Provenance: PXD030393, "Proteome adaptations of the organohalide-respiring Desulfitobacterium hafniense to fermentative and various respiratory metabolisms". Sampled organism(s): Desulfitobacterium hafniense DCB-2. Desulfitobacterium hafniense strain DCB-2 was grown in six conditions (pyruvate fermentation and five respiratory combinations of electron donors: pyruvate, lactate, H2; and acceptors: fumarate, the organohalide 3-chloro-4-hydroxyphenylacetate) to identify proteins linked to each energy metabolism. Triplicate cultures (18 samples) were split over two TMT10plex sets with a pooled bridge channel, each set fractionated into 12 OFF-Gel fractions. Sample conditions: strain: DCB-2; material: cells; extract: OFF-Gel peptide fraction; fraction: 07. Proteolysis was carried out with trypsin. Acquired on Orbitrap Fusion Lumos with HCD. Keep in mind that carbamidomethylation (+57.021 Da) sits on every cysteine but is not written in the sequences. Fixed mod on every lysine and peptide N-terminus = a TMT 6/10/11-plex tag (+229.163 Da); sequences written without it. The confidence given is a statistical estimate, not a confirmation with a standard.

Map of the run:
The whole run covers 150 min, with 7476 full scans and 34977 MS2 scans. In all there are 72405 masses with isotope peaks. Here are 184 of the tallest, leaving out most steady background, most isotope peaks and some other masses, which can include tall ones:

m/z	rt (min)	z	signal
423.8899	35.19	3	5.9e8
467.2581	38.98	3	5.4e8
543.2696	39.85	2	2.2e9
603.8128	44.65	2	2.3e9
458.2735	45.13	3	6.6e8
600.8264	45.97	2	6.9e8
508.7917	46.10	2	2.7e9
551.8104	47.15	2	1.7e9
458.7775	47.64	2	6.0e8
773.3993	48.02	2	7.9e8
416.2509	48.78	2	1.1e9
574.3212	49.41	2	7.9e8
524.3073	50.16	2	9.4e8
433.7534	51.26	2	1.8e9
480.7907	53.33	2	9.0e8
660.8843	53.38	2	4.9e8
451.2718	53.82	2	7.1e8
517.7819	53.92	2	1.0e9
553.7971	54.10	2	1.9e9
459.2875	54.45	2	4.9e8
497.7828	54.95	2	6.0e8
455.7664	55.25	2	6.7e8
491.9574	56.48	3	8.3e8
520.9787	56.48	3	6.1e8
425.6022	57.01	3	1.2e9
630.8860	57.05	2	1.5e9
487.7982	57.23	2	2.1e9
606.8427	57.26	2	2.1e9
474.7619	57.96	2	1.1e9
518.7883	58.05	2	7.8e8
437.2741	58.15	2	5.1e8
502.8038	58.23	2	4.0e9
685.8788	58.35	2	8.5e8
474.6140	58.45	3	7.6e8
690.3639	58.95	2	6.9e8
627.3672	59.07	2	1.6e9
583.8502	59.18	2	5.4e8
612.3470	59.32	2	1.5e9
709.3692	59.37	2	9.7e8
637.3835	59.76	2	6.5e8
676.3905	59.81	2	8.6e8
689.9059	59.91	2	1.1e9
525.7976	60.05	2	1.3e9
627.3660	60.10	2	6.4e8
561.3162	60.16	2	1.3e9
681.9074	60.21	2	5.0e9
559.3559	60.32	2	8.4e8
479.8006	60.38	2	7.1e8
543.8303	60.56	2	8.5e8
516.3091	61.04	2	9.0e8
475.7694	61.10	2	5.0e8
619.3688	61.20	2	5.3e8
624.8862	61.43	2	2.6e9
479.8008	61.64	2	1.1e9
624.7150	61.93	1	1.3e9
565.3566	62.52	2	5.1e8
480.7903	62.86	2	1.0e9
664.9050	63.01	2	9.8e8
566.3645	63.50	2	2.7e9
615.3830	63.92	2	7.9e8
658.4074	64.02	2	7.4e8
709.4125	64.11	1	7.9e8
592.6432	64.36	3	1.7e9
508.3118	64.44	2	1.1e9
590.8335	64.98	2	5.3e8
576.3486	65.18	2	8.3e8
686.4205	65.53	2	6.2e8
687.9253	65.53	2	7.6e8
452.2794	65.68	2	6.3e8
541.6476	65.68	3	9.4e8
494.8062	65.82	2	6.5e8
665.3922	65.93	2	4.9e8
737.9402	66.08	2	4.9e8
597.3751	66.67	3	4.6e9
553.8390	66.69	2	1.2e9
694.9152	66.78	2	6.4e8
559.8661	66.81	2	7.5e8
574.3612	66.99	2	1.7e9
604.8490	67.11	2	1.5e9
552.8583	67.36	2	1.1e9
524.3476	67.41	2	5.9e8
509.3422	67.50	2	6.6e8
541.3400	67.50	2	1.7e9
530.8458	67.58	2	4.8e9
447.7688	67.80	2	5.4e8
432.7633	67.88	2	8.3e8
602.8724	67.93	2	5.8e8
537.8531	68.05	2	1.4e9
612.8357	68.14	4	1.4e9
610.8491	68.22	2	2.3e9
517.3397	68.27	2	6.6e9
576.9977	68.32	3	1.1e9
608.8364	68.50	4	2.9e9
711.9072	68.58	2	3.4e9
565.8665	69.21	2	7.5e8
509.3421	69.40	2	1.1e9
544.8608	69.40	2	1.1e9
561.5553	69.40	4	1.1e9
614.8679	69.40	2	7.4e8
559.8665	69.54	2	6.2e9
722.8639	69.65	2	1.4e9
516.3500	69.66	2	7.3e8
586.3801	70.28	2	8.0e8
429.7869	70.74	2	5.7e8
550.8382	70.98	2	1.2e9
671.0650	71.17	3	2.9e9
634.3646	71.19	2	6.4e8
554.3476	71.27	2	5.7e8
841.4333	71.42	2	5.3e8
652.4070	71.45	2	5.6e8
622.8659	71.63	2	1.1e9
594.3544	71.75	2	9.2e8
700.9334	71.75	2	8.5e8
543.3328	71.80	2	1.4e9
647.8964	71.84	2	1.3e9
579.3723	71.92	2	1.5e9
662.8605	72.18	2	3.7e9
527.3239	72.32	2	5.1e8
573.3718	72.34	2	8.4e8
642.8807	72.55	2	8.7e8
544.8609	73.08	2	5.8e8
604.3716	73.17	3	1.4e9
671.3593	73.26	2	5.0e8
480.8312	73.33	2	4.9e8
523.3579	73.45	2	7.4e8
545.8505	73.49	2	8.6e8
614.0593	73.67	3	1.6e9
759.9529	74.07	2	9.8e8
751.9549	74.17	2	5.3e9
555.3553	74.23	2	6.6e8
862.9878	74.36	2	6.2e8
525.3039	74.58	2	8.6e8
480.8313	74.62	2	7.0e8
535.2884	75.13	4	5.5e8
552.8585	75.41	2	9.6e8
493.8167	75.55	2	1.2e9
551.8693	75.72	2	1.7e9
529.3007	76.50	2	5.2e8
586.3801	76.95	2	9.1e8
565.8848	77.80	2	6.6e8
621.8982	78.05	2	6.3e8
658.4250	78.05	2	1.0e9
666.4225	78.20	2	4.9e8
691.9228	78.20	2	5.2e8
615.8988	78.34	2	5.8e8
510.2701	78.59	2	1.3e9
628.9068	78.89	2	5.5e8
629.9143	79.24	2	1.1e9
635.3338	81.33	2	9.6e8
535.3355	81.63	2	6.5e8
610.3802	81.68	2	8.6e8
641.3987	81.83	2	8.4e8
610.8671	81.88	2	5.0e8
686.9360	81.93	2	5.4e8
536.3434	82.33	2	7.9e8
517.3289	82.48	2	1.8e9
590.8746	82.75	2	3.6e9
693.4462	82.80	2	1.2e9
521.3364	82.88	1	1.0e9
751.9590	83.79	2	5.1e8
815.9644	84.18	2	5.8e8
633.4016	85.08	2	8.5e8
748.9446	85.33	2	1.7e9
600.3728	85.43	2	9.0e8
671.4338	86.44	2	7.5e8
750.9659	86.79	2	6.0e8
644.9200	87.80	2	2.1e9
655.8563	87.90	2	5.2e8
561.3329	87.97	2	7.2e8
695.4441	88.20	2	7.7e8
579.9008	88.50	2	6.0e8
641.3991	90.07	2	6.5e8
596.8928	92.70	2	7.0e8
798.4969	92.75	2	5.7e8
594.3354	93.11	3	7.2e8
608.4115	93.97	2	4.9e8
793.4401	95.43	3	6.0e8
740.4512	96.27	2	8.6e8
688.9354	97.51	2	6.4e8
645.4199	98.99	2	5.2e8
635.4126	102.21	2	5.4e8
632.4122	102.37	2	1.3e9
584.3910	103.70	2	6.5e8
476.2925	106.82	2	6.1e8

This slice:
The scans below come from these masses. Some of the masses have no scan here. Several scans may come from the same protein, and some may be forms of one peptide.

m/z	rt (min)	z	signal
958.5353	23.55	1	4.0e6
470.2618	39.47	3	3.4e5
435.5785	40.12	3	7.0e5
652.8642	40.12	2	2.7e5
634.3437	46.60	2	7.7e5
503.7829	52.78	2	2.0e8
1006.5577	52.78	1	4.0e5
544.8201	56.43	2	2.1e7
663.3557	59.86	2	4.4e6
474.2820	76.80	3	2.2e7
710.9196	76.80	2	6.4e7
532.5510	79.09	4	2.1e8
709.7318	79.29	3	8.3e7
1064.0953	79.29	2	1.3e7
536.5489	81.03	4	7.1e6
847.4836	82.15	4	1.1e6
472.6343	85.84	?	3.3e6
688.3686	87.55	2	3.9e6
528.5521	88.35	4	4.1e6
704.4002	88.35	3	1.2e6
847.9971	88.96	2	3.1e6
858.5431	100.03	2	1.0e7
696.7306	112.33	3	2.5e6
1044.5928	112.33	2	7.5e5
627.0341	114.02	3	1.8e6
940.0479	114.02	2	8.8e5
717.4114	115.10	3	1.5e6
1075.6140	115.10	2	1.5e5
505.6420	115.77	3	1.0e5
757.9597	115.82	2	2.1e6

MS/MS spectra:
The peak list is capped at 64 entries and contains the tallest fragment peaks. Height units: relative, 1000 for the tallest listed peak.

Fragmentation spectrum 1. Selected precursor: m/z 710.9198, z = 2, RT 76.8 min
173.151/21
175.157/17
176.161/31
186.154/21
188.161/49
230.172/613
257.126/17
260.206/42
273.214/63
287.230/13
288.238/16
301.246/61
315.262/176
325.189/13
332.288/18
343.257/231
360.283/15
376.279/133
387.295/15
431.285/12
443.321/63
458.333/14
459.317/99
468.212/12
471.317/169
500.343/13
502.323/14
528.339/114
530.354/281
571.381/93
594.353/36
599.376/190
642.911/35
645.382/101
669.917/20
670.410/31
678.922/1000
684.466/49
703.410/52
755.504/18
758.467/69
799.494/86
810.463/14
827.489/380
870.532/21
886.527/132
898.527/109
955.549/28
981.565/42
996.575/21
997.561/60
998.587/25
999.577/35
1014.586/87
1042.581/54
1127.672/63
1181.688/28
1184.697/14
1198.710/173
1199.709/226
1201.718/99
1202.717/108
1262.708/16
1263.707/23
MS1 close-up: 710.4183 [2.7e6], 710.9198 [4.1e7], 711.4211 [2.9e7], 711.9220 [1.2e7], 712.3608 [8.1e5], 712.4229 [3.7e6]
Assignments:
mz,ion
376.279,y1+ +K
594.353,y3+ +AM(+15.99)
343.257,b1+ +L
471.317,b2+ +Q
528.339,b3+ +G
599.376,b4+ +A
827.489,b6+ +LD
898.527,b7+ +A
459.317,y2-CH4SO+
530.354,y3-CH4SO+
645.382,y4-CH4SO+
758.467,y5-CH4SO+
886.527,y7-CH4SO+
1014.586,y8-CH4SO+
810.463,b6-NH3+
981.565,b8-CH4SO+
315.262,a1+
443.321,a2+
500.343,a3+
571.381,a4+
799.494,a6+
870.532,a7+
678.922,prec-CH4SO++
257.126,int. QGA
230.172,intact tag
Possible sequences:
1. LQGALDAM(+15.99)K	0.99
From: Extracellular solute-binding protein family 3 (Dhaf_4550, B8FWQ3)

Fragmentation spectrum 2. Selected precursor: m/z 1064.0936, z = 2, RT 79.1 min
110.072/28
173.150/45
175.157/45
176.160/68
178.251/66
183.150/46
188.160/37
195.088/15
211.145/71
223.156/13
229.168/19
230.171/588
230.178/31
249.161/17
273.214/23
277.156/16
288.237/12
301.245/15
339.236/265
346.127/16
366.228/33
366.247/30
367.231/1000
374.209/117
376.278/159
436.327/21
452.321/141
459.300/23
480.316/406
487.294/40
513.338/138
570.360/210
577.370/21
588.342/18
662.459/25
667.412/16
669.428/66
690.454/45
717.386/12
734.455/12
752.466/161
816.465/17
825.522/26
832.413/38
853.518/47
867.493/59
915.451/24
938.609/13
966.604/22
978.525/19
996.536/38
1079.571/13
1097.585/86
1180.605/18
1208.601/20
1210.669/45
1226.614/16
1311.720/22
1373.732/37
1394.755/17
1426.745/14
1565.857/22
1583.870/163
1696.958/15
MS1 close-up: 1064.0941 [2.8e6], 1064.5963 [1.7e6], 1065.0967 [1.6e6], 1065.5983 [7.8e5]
Assignments:
mz,ion
376.278,y1+ +K
513.338,y2+ +H
570.360,y3+ +G
669.428,y4+ +V
816.465,y5+ +M(+15.99)
367.231,b1+ +H
480.316,b2+ +I
577.370,b3+ +P
690.454,b4+ +I
853.518,b5+ +Y
966.604,b6+ +I
1311.720,b9+ +TED
752.466,y5-CH4SO+
867.493,y6-CH4SO+
996.536,y7-CH4SO+
1097.585,y8-CH4SO+
1210.669,y9-CH4SO+
1373.732,y10-CH4SO+
1583.870,y12-CH4SO+
1696.958,y13-CH4SO+
1394.755,b10-CH4SO+
339.236,a1+
452.321,a2+
662.459,a4+
825.522,a5+
938.609,a6+
183.150,int. IP-CO
195.088,int. GH
211.145,int. IP
249.161,int. IY-CO
277.156,int. IY
346.127,int. TED
374.209,int. PIY
487.294,int. IPIY
588.342,int. PIYIT
717.386,int. PIYITE
110.072,immonium H
230.171,intact tag
Possible sequences:
1. HIPIYITEDM(+15.99)VGHK	0.99
From: Small ribosomal subunit protein uS19 (rpsS, B8G1X0)

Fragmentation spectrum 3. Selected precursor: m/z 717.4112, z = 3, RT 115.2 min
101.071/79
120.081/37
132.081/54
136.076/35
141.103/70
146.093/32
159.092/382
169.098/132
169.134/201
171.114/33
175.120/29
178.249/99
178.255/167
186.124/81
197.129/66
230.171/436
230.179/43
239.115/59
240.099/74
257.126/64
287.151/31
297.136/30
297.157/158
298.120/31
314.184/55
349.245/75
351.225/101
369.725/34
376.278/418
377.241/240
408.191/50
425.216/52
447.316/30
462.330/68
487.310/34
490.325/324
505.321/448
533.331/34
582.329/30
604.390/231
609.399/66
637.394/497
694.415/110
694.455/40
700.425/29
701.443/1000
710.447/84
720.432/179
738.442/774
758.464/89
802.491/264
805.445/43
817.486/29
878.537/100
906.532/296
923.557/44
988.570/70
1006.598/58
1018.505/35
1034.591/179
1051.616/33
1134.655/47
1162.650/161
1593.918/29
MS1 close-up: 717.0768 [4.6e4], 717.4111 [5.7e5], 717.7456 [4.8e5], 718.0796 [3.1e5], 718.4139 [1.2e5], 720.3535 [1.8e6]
Assignments:
mz,ion
376.278,y1+ +K
505.321,y2+ +E
604.390,y3+ +V
701.443,y4+ +P
351.225,y4++
802.491,y5+ +T
988.570,y6+ +W
377.241,b1+ +F
490.325,b2+ +L
637.394,b3+ +F
738.442,b4+ +T
906.532,b6+ +PA
1034.591,b7+ +Q
1162.650,b8+ +Q
487.310,y2-H2O+
720.432,b4-H2O+
817.486,b5-H2O+
349.245,a1+
462.330,a2+
609.399,a3+
710.447,a4+
878.537,a6+
1006.598,a7+
1134.655,a8+
141.103,int. PA-CO
169.098,int. PA
169.134,int. PV-CO
197.129,int. PV
257.126,int. QQ
297.157,int. PAQ
425.216,int. PAQQ
101.071,immonium Q
120.081,immonium F
159.092,immonium W
230.171,intact tag
Possible sequences:
1. FLFTPAQQWTPVEK	0.99
From: ABC transporter related (Dhaf_3220, B8G1I7)

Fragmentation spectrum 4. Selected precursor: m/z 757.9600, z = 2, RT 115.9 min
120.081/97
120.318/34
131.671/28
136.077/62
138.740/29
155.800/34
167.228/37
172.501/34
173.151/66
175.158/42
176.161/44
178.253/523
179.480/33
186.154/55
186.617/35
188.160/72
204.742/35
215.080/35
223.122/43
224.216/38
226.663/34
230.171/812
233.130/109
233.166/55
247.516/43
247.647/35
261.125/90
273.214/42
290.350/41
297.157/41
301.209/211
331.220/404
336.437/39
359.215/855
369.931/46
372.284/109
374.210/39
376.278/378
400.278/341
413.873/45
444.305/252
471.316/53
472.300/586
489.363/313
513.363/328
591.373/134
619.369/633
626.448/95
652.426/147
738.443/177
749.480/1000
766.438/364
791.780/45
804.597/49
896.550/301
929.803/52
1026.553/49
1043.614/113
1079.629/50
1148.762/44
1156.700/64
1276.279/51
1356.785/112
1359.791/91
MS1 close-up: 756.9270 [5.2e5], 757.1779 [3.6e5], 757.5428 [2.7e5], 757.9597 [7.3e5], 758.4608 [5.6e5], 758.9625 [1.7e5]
Assignments:
mz,ion
376.278,y1+ +K
489.363,y2+ +L
652.426,y3+ +Y
749.480,y4+ +P
896.550,y5+ +F
1043.614,y6+ +F
1156.700,y7+ +I
359.215,b1+ +E
472.300,b2+ +I
619.369,b3+ +F
766.438,b4+ +F
1026.553,b6+ +PY
331.220,a1+
444.305,a2+
591.373,a3+
738.443,a4+
233.130,int. PY-CO
261.125,int. PY
374.210,int. PYL
120.081,immonium F
136.077,immonium Y
230.171,intact tag
Possible sequences:
1. EIFFPYLK	0.99
From: Uroporphyrinogen-III decarboxylase-like protein (Dhaf_1138, B8FZX4)

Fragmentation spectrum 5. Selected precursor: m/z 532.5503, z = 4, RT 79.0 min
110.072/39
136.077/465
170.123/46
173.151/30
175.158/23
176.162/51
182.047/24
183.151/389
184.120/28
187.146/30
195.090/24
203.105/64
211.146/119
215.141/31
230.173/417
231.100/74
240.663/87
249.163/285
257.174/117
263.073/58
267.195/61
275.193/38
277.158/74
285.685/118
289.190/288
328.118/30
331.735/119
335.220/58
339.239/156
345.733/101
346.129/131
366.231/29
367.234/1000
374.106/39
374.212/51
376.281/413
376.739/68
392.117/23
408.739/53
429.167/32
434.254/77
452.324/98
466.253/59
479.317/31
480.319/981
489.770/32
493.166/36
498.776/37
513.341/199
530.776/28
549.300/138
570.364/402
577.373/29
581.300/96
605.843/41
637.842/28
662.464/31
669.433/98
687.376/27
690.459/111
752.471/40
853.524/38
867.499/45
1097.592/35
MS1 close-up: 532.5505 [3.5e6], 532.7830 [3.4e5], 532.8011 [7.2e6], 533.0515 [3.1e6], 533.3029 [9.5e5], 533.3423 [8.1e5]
The same neutral mass as scan 2, in a different charge state and at about the same time. Recurring here: scan 2's b2+, b3+, b4+, b5+, y1+, y2+, y3+ and y4+.
Assignments:
mz,ion
376.281,y1+ +K
513.341,y2+ +H
257.174,y2++
570.364,y3+ +G
285.685,y3++
669.433,y4+ +V
335.220,y4++
408.739,y5++ +M(+15.99)
466.253,y6++ +D
530.776,y7++ +E
581.300,y8++ +T
637.842,y9++ +I
367.234,b1+ +H
184.120,b1++
480.319,b2+ +I
240.663,b2++
577.373,b3+ +P
289.190,b3++
690.459,b4+ +I
345.733,b4++
853.524,b5+ +Y
752.471,y5-CH4SO+
376.739,y5-CH4SO++
867.499,y6-CH4SO+
434.254,y6-CH4SO++
498.776,y7-CH4SO++
1097.592,y8-CH4SO+
549.300,y8-CH4SO++
605.843,y9-CH4SO++
339.239,a1+
452.324,a2+
662.464,a4+
183.151,int. IP-CO
187.146,int. IT-CO
195.090,int. GH
203.105,int. TE-CO
211.146,int. IP
215.141,int. IT
231.100,int. TE
249.163,int. IY-CO
263.073,int. DM(+15.99)
277.158,int. IY
328.118,int. TED-H2O
346.129,int. TED
374.106,int. EDM(+15.99)-H2O
374.212,int. PIY
392.117,int. EDM(+15.99)
493.166,int. TEDM(+15.99)
110.072,immonium H
136.077,immonium Y
230.173,intact tag
Possible sequences:
1. HIPIYITEDM(+15.99)VGHK	0.99
From: Small ribosomal subunit protein uS19 (rpsS, B8G1X0)

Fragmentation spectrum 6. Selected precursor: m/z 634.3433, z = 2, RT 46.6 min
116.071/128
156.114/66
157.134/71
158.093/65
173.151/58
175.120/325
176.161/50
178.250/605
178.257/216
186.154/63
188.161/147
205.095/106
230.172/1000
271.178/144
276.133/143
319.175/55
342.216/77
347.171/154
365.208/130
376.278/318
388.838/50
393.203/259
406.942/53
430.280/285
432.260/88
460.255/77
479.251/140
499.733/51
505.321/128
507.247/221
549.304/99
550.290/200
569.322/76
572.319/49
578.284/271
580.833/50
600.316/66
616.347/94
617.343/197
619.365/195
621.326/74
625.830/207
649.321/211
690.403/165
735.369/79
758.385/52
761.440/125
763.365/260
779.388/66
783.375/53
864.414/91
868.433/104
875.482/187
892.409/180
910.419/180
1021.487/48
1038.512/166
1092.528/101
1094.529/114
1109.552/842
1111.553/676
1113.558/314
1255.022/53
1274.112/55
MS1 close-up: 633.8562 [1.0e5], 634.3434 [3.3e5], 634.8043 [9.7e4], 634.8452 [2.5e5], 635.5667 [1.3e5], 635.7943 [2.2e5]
Assignments:
mz,ion
376.278,y1+ +K
505.321,y2+ +E
619.365,y3+ +N
690.403,y4+ +A
761.440,y5+ +A
875.482,y6+ +N
393.203,b1+ +M(+31.99)
507.247,b2+ +N
578.284,b3+ +A
649.321,b4+ +A
763.365,b5+ +N
892.409,b6+ +E
365.208,a1+
479.251,a2+
550.290,a3+
621.326,a4+
735.369,a5+
864.414,a6+
625.830,prec-NH3++
230.172,intact tag
Possible sequences:
1. M(+31.99)NAANEK	0.90
From: Small ribosomal subunit protein uS19 (rpsS, B8G1X0)

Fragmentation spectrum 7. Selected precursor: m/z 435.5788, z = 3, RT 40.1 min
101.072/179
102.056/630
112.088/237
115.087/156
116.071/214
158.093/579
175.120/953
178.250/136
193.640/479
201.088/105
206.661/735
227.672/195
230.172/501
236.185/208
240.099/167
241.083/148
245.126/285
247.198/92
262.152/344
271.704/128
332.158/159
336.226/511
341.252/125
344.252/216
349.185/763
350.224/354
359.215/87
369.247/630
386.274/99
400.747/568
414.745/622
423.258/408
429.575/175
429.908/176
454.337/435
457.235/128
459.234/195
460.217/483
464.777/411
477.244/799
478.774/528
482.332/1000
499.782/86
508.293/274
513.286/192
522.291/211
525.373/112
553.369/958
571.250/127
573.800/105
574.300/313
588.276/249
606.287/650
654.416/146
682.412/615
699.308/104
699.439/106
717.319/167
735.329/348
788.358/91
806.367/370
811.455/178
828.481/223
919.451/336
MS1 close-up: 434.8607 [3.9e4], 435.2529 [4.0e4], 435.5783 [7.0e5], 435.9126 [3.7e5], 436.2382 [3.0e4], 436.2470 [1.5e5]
Assignments:
mz,ion
175.120,y1+ +R
262.152,y2+ +S
349.185,y3+ +S
477.244,y4+ +Q
606.287,y5+ +E
735.329,y6+ +E
806.367,y7+ +A
919.451,y8+ +I
386.274,b1+ +R
193.640,b1++
699.439,b4+ +IAE
350.224,b4++
828.481,b5+ +E
414.745,b5++
478.774,b6++ +Q
522.291,b7++ +S
158.093,y1-NH3+
245.126,y2-NH3+
332.158,y3-NH3+
459.234,y4-H2O+
460.217,y4-NH3+
588.276,y5-H2O+
717.319,y6-H2O+
788.358,y7-H2O+
482.332,b2-NH3+
553.369,b3-NH3+
682.412,b4-NH3+
811.455,b5-NH3+
513.286,b7-H2O++
429.575,prec-H2O+++
201.088,int. AE
101.072,immonium Q
102.056,immonium E
112.088,immonium R-NH3
230.172,intact tag
429.908,prec-H2O+++ 13C
Possible sequences:
1. RIAEEQSSR	0.99
From: ABC transporter related (Dhaf_3220, B8G1I7)

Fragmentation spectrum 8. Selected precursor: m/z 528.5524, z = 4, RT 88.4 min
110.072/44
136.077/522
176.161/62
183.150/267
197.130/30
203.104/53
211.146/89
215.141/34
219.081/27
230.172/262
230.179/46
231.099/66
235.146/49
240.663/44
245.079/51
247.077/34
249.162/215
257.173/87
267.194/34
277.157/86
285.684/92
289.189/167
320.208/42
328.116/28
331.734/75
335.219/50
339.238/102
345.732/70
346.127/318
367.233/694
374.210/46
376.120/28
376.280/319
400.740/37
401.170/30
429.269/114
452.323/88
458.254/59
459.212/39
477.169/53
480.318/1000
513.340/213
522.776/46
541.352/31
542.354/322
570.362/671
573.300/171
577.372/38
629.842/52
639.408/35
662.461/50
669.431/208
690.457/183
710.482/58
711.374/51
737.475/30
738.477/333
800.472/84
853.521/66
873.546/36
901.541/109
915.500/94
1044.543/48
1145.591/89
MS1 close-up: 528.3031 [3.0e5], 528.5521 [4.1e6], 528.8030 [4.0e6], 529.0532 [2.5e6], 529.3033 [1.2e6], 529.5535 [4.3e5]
Relative to scan 5, this peptide measures about 15.99 Da lighter. Shared peaks include that scan's b5+, y1+, y2+, y2++, y3+, y3++, y4+ and y4++. Moved by the same mass, divided by the ion's charge: scan 5's y5++ to 400.740, y6++ to 458.254, y7++ to 522.776, y8++ to 573.300, y9++ to 629.842.
Assignments:
mz,ion
376.280,y1+ +K
513.340,y2+ +H
257.173,y2++
570.362,y3+ +G
285.684,y3++
669.431,y4+ +V
335.219,y4++
800.472,y5+ +M
400.740,y5++
915.500,y6+ +D
458.254,y6++
1044.543,y7+ +E
522.776,y7++
1145.591,y8+ +T
573.300,y8++
629.842,y9++ +I
711.374,y10++ +Y
367.233,b1+ +H
480.318,b2+ +I
240.663,b2++
577.372,b3+ +P
289.189,b3++
690.457,b4+ +I
345.732,b4++
853.521,b5+ +Y
339.238,a1+
452.323,a2+
662.461,a4+
183.150,int. IP-CO
197.130,int. IT-H2O
203.104,int. TE-CO
211.146,int. IP
215.141,int. IT
219.081,int. DM-CO
231.099,int. TE
245.079,int. ED
247.077,int. DM
249.162,int. IY-CO
277.157,int. IY
328.116,int. TED-H2O
346.127,int. TED
374.210,int. PIY
376.120,int. EDM
459.212,int. ITED
477.169,int. TEDM
110.072,immonium H
136.077,immonium Y
230.172,intact tag
Possible sequences:
1. HIPIYITEDMVGHK	0.99
From: Small ribosomal subunit protein uS19 (rpsS, B8G1X0)

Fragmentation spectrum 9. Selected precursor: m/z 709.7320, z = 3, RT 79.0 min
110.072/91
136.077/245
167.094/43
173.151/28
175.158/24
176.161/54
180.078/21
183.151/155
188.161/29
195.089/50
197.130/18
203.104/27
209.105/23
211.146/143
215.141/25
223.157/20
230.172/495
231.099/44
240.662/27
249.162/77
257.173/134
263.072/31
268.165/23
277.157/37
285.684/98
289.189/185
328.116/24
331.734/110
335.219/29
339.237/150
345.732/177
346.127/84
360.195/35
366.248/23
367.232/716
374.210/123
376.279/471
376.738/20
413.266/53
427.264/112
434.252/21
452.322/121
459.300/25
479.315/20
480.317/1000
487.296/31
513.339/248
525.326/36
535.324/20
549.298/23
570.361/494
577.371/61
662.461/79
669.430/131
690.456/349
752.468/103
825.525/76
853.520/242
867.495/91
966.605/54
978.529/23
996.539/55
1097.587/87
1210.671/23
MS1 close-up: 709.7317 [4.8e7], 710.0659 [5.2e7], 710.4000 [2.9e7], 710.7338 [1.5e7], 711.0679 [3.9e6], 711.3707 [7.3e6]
The same neutral mass as scan 2, at another charge and at about the same time. Recurring here: scan 2's b3+, b4+, b5+, b6+, y1+, y2+, y3+ and y4+.
Assignments:
mz,ion
376.279,y1+ +K
513.339,y2+ +H
257.173,y2++
570.361,y3+ +G
285.684,y3++
669.430,y4+ +V
335.219,y4++
367.232,b1+ +H
480.317,b2+ +I
240.662,b2++
577.371,b3+ +P
289.189,b3++
690.456,b4+ +I
345.732,b4++
853.520,b5+ +Y
427.264,b5++
966.605,b6+ +I
752.468,y5-CH4SO+
867.495,y6-CH4SO+
996.539,y7-CH4SO+
1097.587,y8-CH4SO+
1210.671,y9-CH4SO+
525.326,b7-H2O++
339.237,a1+
452.322,a2+
662.461,a4+
825.525,a5+
167.094,int. GH-CO
183.151,int. IP-CO
195.089,int. GH
197.130,int. IT-H2O
203.104,int. TE-CO
211.146,int. IP
215.141,int. IT
231.099,int. TE
249.162,int. IY-CO
263.072,int. DM(+15.99)
277.157,int. IY
328.116,int. TED-H2O
346.127,int. TED
374.210,int. PIY
487.296,int. IPIY
110.072,immonium H
136.077,immonium Y
230.172,intact tag
Possible sequences:
1. HIPIYITEDM(+15.99)VGHK	0.99
From: Small ribosomal subunit protein uS19 (rpsS, B8G1X0)

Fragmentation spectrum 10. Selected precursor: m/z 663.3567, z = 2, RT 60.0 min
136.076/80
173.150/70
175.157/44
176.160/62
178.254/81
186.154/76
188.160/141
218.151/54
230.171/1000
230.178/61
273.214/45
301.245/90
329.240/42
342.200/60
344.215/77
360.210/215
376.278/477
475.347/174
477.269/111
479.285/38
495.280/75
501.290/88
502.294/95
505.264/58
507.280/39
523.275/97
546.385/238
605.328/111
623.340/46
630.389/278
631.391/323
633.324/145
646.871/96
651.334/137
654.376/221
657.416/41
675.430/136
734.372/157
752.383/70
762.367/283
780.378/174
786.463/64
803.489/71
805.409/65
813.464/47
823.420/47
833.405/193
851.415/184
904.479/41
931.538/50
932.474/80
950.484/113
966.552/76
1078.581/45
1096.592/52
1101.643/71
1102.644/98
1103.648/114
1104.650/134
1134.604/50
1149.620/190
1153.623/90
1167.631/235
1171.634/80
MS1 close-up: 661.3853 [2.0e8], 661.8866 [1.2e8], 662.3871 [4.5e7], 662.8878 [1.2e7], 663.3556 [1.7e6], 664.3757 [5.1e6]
Assignments: none made
Possible sequences: unknown

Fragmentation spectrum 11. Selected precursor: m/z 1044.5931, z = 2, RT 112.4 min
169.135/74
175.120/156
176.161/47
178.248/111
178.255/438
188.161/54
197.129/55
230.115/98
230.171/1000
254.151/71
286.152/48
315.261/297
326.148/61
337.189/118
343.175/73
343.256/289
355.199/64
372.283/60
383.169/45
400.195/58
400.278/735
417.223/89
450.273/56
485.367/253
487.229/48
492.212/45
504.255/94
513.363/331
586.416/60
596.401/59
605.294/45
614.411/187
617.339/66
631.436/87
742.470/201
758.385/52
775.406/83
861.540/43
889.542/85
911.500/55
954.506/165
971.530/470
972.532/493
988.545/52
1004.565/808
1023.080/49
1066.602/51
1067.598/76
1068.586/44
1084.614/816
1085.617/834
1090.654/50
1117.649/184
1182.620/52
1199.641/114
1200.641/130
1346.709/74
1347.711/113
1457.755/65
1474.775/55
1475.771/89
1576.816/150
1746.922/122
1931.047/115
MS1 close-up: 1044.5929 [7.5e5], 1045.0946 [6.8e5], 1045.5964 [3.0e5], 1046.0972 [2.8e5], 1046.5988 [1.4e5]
Assignments:
mz,ion
175.120,y1+ +R
417.223,y4+ +GGQ
504.255,y5+ +S
617.339,y6+ +L
775.406,y8+ +GT
971.530,y10+ +PV
1084.614,y11+ +I
1199.641,y12+ +D
1346.709,y13+ +F
1474.775,y14+ +Q
343.256,b1+ +L
400.278,b2+ +G
513.363,b3+ +I
614.411,b4+ +T
742.470,b5+ +Q
889.542,b6+ +F
1004.565,b7+ +D
1117.649,b8+ +I
286.152,y2-NH3+
343.175,y3-NH3+
400.195,y4-NH3+
487.229,y5-NH3+
758.385,y8-NH3+
954.506,y10-NH3+
1066.602,y11-H2O+
1067.598,y11-NH3+
1182.620,y12-NH3+
1457.755,y14-NH3+
596.401,b4-H2O+
315.261,a1+
372.283,a2+
485.367,a3+
586.416,a4+
861.540,a6+
169.135,int. PV-CO
197.129,int. PV
230.115,int. TQ
254.151,int. PVG
355.199,int. PVGT
492.212,int. TQFD
230.171,intact tag
972.532,y10+ 13C
1085.617,y11+ 13C
1200.641,y12+ 13C
1347.711,y13+ 13C
1475.771,y14+ 13C
Possible sequences:
1. LGITQFDIPVGTLSGGQR	0.99
From: ABC transporter related (Dhaf_3220, B8G1I7)

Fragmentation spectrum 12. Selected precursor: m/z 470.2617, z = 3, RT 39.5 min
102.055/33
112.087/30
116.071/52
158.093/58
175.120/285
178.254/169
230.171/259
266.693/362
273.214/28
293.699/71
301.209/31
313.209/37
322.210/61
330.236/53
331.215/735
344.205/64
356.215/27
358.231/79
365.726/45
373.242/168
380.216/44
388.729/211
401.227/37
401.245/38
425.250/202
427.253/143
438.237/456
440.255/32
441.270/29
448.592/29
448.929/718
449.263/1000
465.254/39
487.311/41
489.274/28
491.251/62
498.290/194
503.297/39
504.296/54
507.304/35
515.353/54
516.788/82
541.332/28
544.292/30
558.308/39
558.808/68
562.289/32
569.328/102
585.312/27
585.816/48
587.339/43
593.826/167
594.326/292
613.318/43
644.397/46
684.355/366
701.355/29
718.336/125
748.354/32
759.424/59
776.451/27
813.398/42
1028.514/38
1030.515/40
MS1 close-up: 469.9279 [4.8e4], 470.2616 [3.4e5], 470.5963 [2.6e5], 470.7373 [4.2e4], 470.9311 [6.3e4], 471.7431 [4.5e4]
Assignments:
mz,ion
175.120,y1+ +R
266.693,y2++ +K
331.215,y3++ +E
776.451,y4+ +N(+0.98)
388.729,y4++
516.788,y7++ +NAA
491.251,b2+ +M(+15.99)N
562.289,b3+ +A
748.354,b5+ +AN(+0.98)
158.093,y1-NH3+
515.353,y2-NH3+
644.397,y3-NH3+
322.210,y3-H2O++
759.424,y4-NH3+
380.216,y4-NH3++
427.253,b2-CH4SO+
498.290,b3-CH4SO+
569.328,b4-CH4SO+
684.355,b5-CH4SO+
813.398,b6-CH4SO+
448.929,prec-CH4SO+++
102.055,immonium E
112.087,immonium R-NH3
230.171,intact tag
449.263,prec-CH4SO+++ 13C
Possible sequences:
1. M(+15.99)NAAN(+0.98)EKR	0.99
From: Small ribosomal subunit protein uS19 (rpsS, B8G1X0)

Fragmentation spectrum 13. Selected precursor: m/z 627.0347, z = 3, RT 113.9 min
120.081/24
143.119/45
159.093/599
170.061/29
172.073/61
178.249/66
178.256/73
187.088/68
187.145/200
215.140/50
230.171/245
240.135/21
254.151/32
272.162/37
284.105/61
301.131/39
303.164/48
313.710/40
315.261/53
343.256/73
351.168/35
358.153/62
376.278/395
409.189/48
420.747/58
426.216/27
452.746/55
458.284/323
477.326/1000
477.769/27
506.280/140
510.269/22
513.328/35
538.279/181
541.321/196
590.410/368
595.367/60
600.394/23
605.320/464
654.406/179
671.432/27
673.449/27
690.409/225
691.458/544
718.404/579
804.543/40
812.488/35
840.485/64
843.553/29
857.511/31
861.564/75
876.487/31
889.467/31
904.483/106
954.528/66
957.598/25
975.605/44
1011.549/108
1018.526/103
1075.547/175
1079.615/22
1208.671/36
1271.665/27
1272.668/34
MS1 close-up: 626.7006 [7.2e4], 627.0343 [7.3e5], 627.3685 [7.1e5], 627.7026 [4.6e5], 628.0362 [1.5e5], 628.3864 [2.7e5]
Assignments:
mz,ion
376.278,y1+ +K
477.326,y2+ +T
590.410,y3+ +I
691.458,y4+ +T
804.543,y5+ +L
861.564,y6+ +G
975.605,y7+ +N
343.256,b1+ +I
458.284,b2+ +D
605.320,b3+ +M(+15.99)
718.404,b4+ +I
904.483,b5+ +W
1018.526,b6+ +N
1075.547,b7+ +G
673.449,y4-H2O+
843.553,y6-H2O+
957.598,y7-H2O+
541.321,b3-CH4SO+
654.406,b4-CH4SO+
840.485,b5-CH4SO+
954.528,b6-CH4SO+
1011.549,b7-CH4SO+
1271.665,b9-H2O+
315.261,a1+
690.409,a4+
876.487,a5+
172.073,int. NG
187.145,int. LT-CO
215.140,int. LT
254.151,int. GLT-H2O
272.162,int. GLT
301.131,int. WN
358.153,int. WNG
159.093,immonium W
230.171,intact tag
1272.668,b9-H2O+ 13C
Possible sequences:
1. IDM(+15.99)IWNGLTITK	0.99
From: Extracellular solute-binding protein family 3 (Dhaf_4550, B8FWQ3)

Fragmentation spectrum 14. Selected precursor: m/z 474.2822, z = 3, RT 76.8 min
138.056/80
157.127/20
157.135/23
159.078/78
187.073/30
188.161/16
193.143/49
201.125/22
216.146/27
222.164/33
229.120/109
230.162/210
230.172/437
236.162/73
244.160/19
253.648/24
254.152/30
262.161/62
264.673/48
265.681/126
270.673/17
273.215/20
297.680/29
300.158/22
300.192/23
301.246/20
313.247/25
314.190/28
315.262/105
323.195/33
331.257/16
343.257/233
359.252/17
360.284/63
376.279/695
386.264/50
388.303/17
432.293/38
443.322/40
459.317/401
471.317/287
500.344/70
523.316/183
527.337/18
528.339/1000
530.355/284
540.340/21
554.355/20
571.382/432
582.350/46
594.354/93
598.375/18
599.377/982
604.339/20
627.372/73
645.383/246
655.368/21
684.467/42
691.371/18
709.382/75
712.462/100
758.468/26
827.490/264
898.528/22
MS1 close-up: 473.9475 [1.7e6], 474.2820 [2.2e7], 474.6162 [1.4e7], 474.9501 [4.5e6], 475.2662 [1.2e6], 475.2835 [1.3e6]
Same neutral mass as scan 1, at another charge and at about the same time. Shared peaks include scan 1's b1+, b2+, b3+, b4+, b6+, b7+, y1+ and y3+.
Assignments:
mz,ion
376.279,y1+ +K
523.316,y2+ +M(+15.99)
262.161,y2++
594.354,y3+ +A
297.680,y3++
709.382,y4+ +D
343.257,b1+ +L
471.317,b2+ +Q
528.339,b3+ +G
599.377,b4+ +A
712.462,b5+ +L
827.490,b6+ +D
898.528,b7+ +A
359.252,y1-NH3+
459.317,y2-CH4SO+
230.162,y2-CH4SO++
253.648,y2-NH3++
530.355,y3-CH4SO+
265.681,y3-CH4SO++
645.383,y4-CH4SO+
691.371,y4-H2O+
758.468,y5-CH4SO+
582.350,b4-NH3+
315.262,a1+
443.322,a2+
500.344,a3+
571.382,a4+
684.467,a5+
159.078,int. DA-CO
187.073,int. DA
201.125,int. LD-CO
229.120,int. LD
300.158,int. ALD
230.172,intact tag
Possible sequences:
1. LQGALDAM(+15.99)K	0.99
From: Extracellular solute-binding protein family 3 (Dhaf_4550, B8FWQ3)

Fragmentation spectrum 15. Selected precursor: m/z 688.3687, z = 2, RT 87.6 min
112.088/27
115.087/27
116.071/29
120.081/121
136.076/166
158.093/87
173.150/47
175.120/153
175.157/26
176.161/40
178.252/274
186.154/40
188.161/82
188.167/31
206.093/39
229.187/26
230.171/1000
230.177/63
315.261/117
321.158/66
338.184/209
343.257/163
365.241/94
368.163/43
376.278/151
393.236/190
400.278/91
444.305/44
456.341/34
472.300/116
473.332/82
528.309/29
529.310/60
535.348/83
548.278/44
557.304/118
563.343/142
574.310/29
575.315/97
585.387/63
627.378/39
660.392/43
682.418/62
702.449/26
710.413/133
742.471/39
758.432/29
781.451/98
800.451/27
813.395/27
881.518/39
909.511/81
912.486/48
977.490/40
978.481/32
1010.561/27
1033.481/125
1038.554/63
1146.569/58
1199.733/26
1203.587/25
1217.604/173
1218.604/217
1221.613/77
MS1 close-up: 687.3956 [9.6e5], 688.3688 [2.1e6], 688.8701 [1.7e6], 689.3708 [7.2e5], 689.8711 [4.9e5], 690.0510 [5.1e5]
Assignments:
mz,ion
175.120,y1+ +R
338.184,y2+ +Y
813.395,y6+
1033.481,y8+ +GY
343.257,b1+ +L
400.278,b2+ +G
563.343,b3+ +Y
710.413,b4+ +F
781.451,b5+ +A
909.511,b6+ +Q
1038.554,b7+ +E
158.093,y1-NH3+
321.158,y2-NH3+
315.261,a1+
535.348,a3+
682.418,a4+
881.518,a6+
1010.561,a7+
368.163,int. GYF
112.088,immonium R-NH3
120.081,immonium F
136.076,immonium Y
230.171,intact tag
Possible sequences:
1. LGYFAQEYR	0.99
From: ABC transporter related (Dhaf_3220, B8G1I7)

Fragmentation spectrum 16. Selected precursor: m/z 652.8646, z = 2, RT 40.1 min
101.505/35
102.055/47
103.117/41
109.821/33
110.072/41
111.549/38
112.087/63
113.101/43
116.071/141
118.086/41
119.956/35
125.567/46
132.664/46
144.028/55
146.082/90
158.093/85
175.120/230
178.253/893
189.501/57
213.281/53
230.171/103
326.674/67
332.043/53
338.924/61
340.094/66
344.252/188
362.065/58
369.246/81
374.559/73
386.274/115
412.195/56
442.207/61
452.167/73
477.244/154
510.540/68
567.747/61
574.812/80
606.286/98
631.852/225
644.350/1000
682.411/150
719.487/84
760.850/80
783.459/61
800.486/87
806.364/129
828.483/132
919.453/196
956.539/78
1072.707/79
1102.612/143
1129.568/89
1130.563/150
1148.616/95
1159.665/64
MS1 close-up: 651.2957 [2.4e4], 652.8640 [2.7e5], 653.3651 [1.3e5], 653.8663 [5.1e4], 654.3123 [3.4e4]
The same neutral mass as scan 7, at another charge and at about the same time. Recurring here: scan 7's b1+, b5+, y1+, y4+, y5+, y7+ and y8+.
Assignments:
mz,ion
175.120,y1+ +R
477.244,y4+ +QSS
606.286,y5+ +E
806.364,y7+ +AE
919.453,y8+ +I
386.274,b1+ +R
828.483,b5+
956.539,b6+ +Q
158.093,y1-NH3+
682.411,b4-NH3+
800.486,a5+
644.350,prec-NH3++
102.055,immonium E
112.087,immonium R-NH3
230.171,intact tag
Possible sequences:
1. RIAEEQSSR	0.99
From: ABC transporter related (Dhaf_3220, B8G1I7)

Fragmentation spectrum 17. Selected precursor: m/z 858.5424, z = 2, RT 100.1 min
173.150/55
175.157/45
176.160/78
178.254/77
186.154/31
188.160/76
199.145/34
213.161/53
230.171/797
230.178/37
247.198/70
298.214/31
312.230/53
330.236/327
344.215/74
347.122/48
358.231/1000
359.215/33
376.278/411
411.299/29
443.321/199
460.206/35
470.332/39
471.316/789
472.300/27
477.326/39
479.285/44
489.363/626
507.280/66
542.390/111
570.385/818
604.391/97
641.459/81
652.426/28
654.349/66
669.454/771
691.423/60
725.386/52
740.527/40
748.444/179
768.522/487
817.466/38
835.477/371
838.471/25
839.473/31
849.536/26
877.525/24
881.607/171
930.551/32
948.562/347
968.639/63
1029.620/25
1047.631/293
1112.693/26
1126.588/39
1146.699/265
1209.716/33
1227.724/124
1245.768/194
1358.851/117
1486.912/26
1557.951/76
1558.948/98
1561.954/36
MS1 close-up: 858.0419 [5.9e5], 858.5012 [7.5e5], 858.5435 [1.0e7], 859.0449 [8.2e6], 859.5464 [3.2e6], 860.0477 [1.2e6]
Assignments:
mz,ion
376.278,y1+ +K
489.363,y2+ +I
604.391,y3+ +D
691.423,y4+ +S
748.444,y5+ +G
835.477,y6+ +S
948.562,y7+ +L
1047.631,y8+ +V
1146.699,y9+ +V
1245.768,y10+ +V
1358.851,y11+ +I
358.231,b1+ +Q
471.316,b2+ +I
570.385,b3+ +V
669.454,b4+ +V
768.522,b5+ +V
881.607,b6+ +L
968.639,b7+ +S
1112.693,b9+ +GS
1227.724,b10+ +D
817.466,y6-H2O+
930.551,y7-H2O+
1029.620,y8-H2O+
652.426,b4-NH3+
1209.716,b10-H2O+
330.236,a1+
443.321,a2+
542.390,a3+
641.459,a4+
740.527,a5+
849.536,prec-H2O++
199.145,int. VV
213.161,int. IV
298.214,int. VVV
312.230,int. IVV
347.122,int. SGSD
411.299,int. IVVV
230.171,intact tag
Possible sequences:
1. QIVVVLSGSDIK	0.99
From: Extracellular solute-binding protein family 3 (Dhaf_4550, B8FWQ3)
Likely also present: NYFALSAEITK, charge 2, m/z 858.00; its peaks: y2+ 477.326, b2+ 507.280, b3+ 654.349, b4+ 725.386, b5+ 838.471, y6+ 877.525

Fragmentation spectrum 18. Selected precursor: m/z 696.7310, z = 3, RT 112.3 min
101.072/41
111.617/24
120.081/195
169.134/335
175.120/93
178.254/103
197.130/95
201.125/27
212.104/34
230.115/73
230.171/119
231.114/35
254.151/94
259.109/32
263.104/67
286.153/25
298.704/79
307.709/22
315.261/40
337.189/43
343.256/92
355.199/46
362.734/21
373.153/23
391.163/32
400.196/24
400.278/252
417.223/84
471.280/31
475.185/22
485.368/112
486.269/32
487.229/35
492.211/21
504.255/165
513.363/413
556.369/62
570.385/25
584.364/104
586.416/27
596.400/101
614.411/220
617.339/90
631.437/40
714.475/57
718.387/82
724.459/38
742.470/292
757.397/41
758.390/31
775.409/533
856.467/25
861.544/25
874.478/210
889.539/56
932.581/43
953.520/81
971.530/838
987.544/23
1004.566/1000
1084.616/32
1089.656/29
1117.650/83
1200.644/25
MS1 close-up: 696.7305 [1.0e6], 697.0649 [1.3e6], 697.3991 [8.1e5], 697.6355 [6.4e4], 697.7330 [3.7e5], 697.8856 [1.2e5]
The same neutral mass as scan 11, in a different charge state and at about the same time. The peaks in common include that scan's b8+, y1+, y4+, y5+, y6+, y8+, y10+ and y11+.
Assignments:
mz,ion
175.120,y1+ +R
417.223,y4+ +GGQ
504.255,y5+ +S
617.339,y6+ +L
718.387,y7+ +T
775.409,y8+ +G
874.478,y9+ +V
971.530,y10+ +P
486.269,y10++
1084.616,y11+ +I
343.256,b1+ +L
400.278,b2+ +G
513.363,b3+ +I
614.411,b4+ +T
742.470,b5+ +Q
889.539,b6+ +F
1004.566,b7+ +D
1117.650,b8+ +I
286.153,y2-NH3+
400.196,y4-NH3+
487.229,y5-NH3+
757.397,y8-H2O+
758.390,y8-NH3+
856.467,y9-H2O+
953.520,y10-H2O+
596.400,b4-H2O+
724.459,b5-H2O+
987.544,b7-NH3+
315.261,a1+
485.368,a3+
586.416,a4+
714.475,a5+
861.544,a6+
1089.656,a8+
169.134,int. PV-CO
197.130,int. PV
201.125,int. LS
212.104,int. TQ-H2O
230.115,int. TQ
254.151,int. PVG
263.104,int. FD
355.199,int. PVGT
391.163,int. QFD
492.211,int. TQFD
101.072,immonium Q
120.081,immonium F
230.171,intact tag
Possible sequences:
1. LGITQFDIPVGTLSGGQR	0.99
From: ABC transporter related (Dhaf_3220, B8G1I7)

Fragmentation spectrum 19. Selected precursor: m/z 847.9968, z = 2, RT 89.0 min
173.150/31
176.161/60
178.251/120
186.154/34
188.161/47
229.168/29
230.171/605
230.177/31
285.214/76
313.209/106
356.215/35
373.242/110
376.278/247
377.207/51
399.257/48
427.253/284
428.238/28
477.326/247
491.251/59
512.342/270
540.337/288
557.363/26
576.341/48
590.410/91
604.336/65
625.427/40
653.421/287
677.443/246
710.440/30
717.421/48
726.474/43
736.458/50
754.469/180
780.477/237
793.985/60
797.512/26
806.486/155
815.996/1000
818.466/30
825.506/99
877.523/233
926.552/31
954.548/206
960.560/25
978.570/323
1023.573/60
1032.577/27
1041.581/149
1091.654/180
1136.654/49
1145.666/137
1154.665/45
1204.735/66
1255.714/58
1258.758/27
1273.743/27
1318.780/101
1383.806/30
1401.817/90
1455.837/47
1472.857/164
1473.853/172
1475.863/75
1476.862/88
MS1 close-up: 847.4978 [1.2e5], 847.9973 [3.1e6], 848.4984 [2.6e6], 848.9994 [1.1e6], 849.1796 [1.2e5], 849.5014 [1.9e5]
Assignments:
mz,ion
376.278,y1+ +K
477.326,y2+ +T
590.410,y3+ +L
677.443,y4+ +S
806.486,y5+ +E
877.523,y6+ +A
978.570,y7+ +T
1091.654,y8+ +L
1204.735,y9+ +L
1318.780,y10+ +N
377.207,b1+ +M(+15.99)
491.251,b2+ +N
604.336,b3+ +L
717.421,b4+ +L
818.466,b5+ +T
960.560,y7-H2O+
427.253,b2-CH4SO+
540.337,b3-CH4SO+
653.421,b4-CH4SO+
754.469,b5-CH4SO+
825.506,b6-CH4SO+
954.548,b7-CH4SO+
1041.581,b8-CH4SO+
1154.665,b9-CH4SO+
1255.714,b10-CH4SO+
576.341,a3+
815.996,prec-CH4SO++
230.171,intact tag
Possible sequences:
1. M(+15.99)NLLTAESLTK	0.99
From: ABC transporter related (Dhaf_3220, B8G1I7)

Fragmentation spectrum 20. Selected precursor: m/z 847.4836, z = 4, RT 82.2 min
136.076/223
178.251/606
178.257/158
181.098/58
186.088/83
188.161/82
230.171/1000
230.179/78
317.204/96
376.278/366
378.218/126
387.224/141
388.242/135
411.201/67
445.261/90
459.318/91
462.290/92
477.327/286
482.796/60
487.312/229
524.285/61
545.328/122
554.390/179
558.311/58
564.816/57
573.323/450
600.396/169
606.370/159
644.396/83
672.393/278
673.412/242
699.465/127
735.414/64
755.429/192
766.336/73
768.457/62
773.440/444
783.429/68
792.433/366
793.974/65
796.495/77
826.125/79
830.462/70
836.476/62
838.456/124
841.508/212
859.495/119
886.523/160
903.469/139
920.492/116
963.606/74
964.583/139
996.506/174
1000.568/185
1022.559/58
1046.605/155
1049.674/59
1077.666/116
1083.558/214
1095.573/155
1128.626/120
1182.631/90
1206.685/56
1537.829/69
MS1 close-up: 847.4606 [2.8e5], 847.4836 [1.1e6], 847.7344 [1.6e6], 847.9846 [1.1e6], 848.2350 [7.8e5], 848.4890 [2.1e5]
Assignments:
mz,ion
376.278,y1+ +K
477.327,y2+ +T
606.370,y3+ +E
735.414,y4+ +E
792.433,y5+ +G
920.492,y6+ +Q
1083.558,y7+ +Y
1182.631,y8+ +V
317.204,b1+ +S
388.242,b2+ +A
445.261,b3+ +G
573.323,b4+ +Q
672.393,b5+ +V
773.440,b6+ +T
886.523,b7+ +I
1000.568,b8+ +N
1128.626,b9+ +Q
841.508,b12++ +PVK
1046.605,b16++
459.318,y2-H2O+
903.469,y6-NH3+
755.429,b6-H2O+
545.328,a4+
644.396,a5+
186.088,int. GQ
411.201,int. PQAN
524.285,int. PQANI
554.390,int. PVK
136.076,immonium Y
230.171,intact tag
Possible sequences:
1. SAGQVTINQPVKPQANIVYQGEETK	0.99
From: Molybdopterin molybdenumtransferase (Dhaf_4098, B8FTL5)

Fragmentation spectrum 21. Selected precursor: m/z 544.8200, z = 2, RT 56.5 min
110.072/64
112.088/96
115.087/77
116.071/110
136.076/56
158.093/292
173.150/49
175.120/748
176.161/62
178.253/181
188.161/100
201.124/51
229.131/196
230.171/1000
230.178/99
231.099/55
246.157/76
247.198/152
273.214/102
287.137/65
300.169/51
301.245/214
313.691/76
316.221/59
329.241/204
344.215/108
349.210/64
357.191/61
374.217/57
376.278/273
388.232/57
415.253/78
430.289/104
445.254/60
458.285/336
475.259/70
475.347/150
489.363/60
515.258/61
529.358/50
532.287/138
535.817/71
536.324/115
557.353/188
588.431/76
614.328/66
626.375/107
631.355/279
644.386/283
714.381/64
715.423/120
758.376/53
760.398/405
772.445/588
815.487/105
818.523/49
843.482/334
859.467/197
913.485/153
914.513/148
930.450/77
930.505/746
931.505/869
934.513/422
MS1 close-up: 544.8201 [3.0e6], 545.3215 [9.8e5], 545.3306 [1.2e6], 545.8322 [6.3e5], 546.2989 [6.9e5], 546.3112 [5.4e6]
Assignments:
mz,ion
175.120,y1+ +R
246.157,y2+ +A
374.217,y4+ +GA
445.254,y5+ +A
532.287,y6+ +S
631.355,y7+ +V
760.398,y8+ +E
329.241,b1+ +V
458.285,b2+ +E
557.353,b3+ +V
644.386,b4+ +S
715.423,b5+ +A
772.445,b6+ +G
843.482,b7+ +A
914.513,b8+ +A
158.093,y1-NH3+
229.131,y2-NH3+
300.169,y3-NH3+
357.191,y4-NH3+
515.258,y6-NH3+
614.328,y7-NH3+
626.375,b4-H2O+
301.245,a1+
430.289,a2+
529.358,a3+
815.487,a7+
535.817,prec-H2O++
287.137,int. SAGA
112.088,immonium R-NH3
230.171,intact tag
Possible sequences:
1. VEVSAGAAR	0.99
From: ABC transporter related (Dhaf_3220, B8G1I7)

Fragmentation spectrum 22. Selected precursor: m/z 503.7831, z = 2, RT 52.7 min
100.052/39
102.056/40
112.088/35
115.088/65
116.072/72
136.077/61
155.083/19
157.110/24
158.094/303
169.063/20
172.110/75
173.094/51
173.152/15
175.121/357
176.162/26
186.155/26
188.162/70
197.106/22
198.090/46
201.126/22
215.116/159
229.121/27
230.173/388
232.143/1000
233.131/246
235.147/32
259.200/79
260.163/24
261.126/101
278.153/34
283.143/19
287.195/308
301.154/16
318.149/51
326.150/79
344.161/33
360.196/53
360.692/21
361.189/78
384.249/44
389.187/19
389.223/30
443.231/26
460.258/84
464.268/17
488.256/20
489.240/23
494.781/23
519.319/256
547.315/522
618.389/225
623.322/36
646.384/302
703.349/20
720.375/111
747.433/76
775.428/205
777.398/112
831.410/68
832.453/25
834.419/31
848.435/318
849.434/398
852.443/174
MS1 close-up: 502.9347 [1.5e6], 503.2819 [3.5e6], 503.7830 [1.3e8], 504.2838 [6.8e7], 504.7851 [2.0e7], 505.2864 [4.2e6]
Assignments:
mz,ion
175.121,y1+ +R
232.143,y2+ +G
361.189,y3+ +E
460.258,y4+ +V
623.322,y5+ +Y
720.375,y6+ +P
360.692,y6++
287.195,b1+ +G
384.249,b2+ +P
547.315,b3+ +Y
646.384,b4+ +V
775.428,b5+ +E
832.453,b6+ +G
157.110,y1-H2O+
158.094,y1-NH3+
215.116,y2-NH3+
344.161,y3-NH3+
443.231,y4-NH3+
703.349,y6-NH3+
259.200,a1+
519.319,a3+
618.389,a4+
747.433,a5+
494.781,prec-H2O++
201.126,int. VE-CO
229.121,int. VE
233.131,int. PY-CO
261.126,int. PY
360.196,int. PYV
489.240,int. PYVE
102.056,immonium E
112.088,immonium R-NH3
136.077,immonium Y
230.173,intact tag
Possible sequences:
1. GPYVEGR	0.99
From: Small ribosomal subunit protein uS19 (rpsS, B8G1X0)

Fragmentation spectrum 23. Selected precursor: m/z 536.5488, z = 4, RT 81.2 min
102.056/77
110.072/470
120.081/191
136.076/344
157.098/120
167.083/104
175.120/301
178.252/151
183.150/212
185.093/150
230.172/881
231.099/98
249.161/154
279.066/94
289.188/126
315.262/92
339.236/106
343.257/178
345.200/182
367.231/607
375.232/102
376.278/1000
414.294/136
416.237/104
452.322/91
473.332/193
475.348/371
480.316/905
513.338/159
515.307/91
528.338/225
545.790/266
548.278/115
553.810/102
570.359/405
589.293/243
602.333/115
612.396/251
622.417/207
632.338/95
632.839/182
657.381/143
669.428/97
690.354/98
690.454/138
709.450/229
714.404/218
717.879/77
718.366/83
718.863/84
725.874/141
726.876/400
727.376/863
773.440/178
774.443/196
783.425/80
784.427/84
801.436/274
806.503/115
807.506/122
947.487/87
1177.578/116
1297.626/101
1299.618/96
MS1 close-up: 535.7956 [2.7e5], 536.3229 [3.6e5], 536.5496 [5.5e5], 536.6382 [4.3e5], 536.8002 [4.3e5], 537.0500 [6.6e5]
Relative to scan 8, the neutral mass is about 31.99 Da heavier. The peaks in common include that scan's b1+, b2+, b3++, b4+, y1+, y2+, y3+ and y4+. Moved by the same mass, divided by the ion's charge: scan 8's y6+ to 947.487, y8+ to 1177.578, y8++ to 589.293.
Assignments:
mz,ion
376.278,y1+ +K
513.338,y2+ +H
570.359,y3+ +G
669.428,y4+ +V
947.487,y6+ +DM(+31.99)
1177.578,y8+ +TE
589.293,y8++
367.231,b1+ +H
480.316,b2+ +I
289.188,b3++ +P
690.454,b4+ +I
718.366,y10-H2O++
339.236,a1+
452.322,a2+
157.098,int. VG
231.099,int. TE
279.066,int. DM(+31.99)
102.056,immonium E
110.072,immonium H
136.076,immonium Y
230.172,intact tag
718.863,y10-H2O++ 13C
Possible sequences:
1. HIPIYITEDM(+31.99)VGHK	0.90
From: Small ribosomal subunit protein uS19 (rpsS, B8G1X0)

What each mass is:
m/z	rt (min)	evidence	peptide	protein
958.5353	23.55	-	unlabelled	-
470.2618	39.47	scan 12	M(+15.99)NAAN(+0.98)EKR	rpsS
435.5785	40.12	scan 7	RIAEEQSSR	ABC transporter related (B8G1I7)
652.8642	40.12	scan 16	RIAEEQSSR	ABC transporter related (B8G1I7)
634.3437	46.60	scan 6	M(+31.99)NAANEK	rpsS
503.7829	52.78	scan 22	GPYVEGR	rpsS
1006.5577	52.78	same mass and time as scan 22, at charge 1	GPYVEGR	rpsS
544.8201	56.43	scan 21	VEVSAGAAR	ABC transporter related (B8G1I7)
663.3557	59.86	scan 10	unlabelled	-
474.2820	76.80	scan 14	LQGALDAM(+15.99)K	Extracellular solute-binding protein family 3 (B8FWQ3)
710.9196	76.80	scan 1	LQGALDAM(+15.99)K	Extracellular solute-binding protein family 3 (B8FWQ3)
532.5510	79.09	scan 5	HIPIYITEDM(+15.99)VGHK	rpsS
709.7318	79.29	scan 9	HIPIYITEDM(+15.99)VGHK	rpsS
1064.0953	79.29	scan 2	HIPIYITEDM(+15.99)VGHK	rpsS
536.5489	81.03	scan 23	HIPIYITEDM(+31.99)VGHK	rpsS
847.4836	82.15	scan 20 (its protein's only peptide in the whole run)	SAGQVTINQPVKPQANIVYQGEETK	Molybdopterin molybdenumtransferase (B8FTL5) (rests on one peptide)
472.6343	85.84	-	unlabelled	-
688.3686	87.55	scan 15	LGYFAQEYR	ABC transporter related (B8G1I7)
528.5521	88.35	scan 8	HIPIYITEDMVGHK	rpsS
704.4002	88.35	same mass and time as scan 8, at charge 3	HIPIYITEDMVGHK	rpsS
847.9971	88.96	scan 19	M(+15.99)NLLTAESLTK	ABC transporter related (B8G1I7)
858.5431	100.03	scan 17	QIVVVLSGSDIK	Extracellular solute-binding protein family 3 (B8FWQ3)
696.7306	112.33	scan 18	LGITQFDIPVGTLSGGQR	ABC transporter related (B8G1I7)
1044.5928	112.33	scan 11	LGITQFDIPVGTLSGGQR	ABC transporter related (B8G1I7)
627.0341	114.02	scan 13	IDM(+15.99)IWNGLTITK	Extracellular solute-binding protein family 3 (B8FWQ3)
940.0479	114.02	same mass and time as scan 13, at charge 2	IDM(+15.99)IWNGLTITK	Extracellular solute-binding protein family 3 (B8FWQ3)
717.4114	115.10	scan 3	FLFTPAQQWTPVEK	ABC transporter related (B8G1I7)
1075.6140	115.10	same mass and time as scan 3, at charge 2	FLFTPAQQWTPVEK	ABC transporter related (B8G1I7)
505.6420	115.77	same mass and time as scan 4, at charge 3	EIFFPYLK	Uroporphyrinogen-III decarboxylase-like protein (B8FZX4)
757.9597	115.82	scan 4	EIFFPYLK	Uroporphyrinogen-III decarboxylase-like protein (B8FZX4)

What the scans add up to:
- Scans 1, 13, 14 and 17: 3 peptides of Extracellular solute-binding protein family 3 (Dhaf_4550, B8FWQ3). These scans cover residues 107-118, 135-146 and 247-255 of its 274 residues.
- Scans 2, 5, 6, 8, 9, 12, 22 and 23: 4 peptides of Small ribosomal subunit protein uS19 (rpsS, B8G1X0). These scans cover residues 8-14, 22-29 and 57-70 of its 93 residues.
- Scans 3, 7, 11, 15, 16, 18, 19 and 21: 6 peptides of ABC transporter related (Dhaf_3220, B8G1I7). These scans cover residues 1-11, 147-164, 305-313, 384-392, 428-441 and 534-542 of its 653 residues.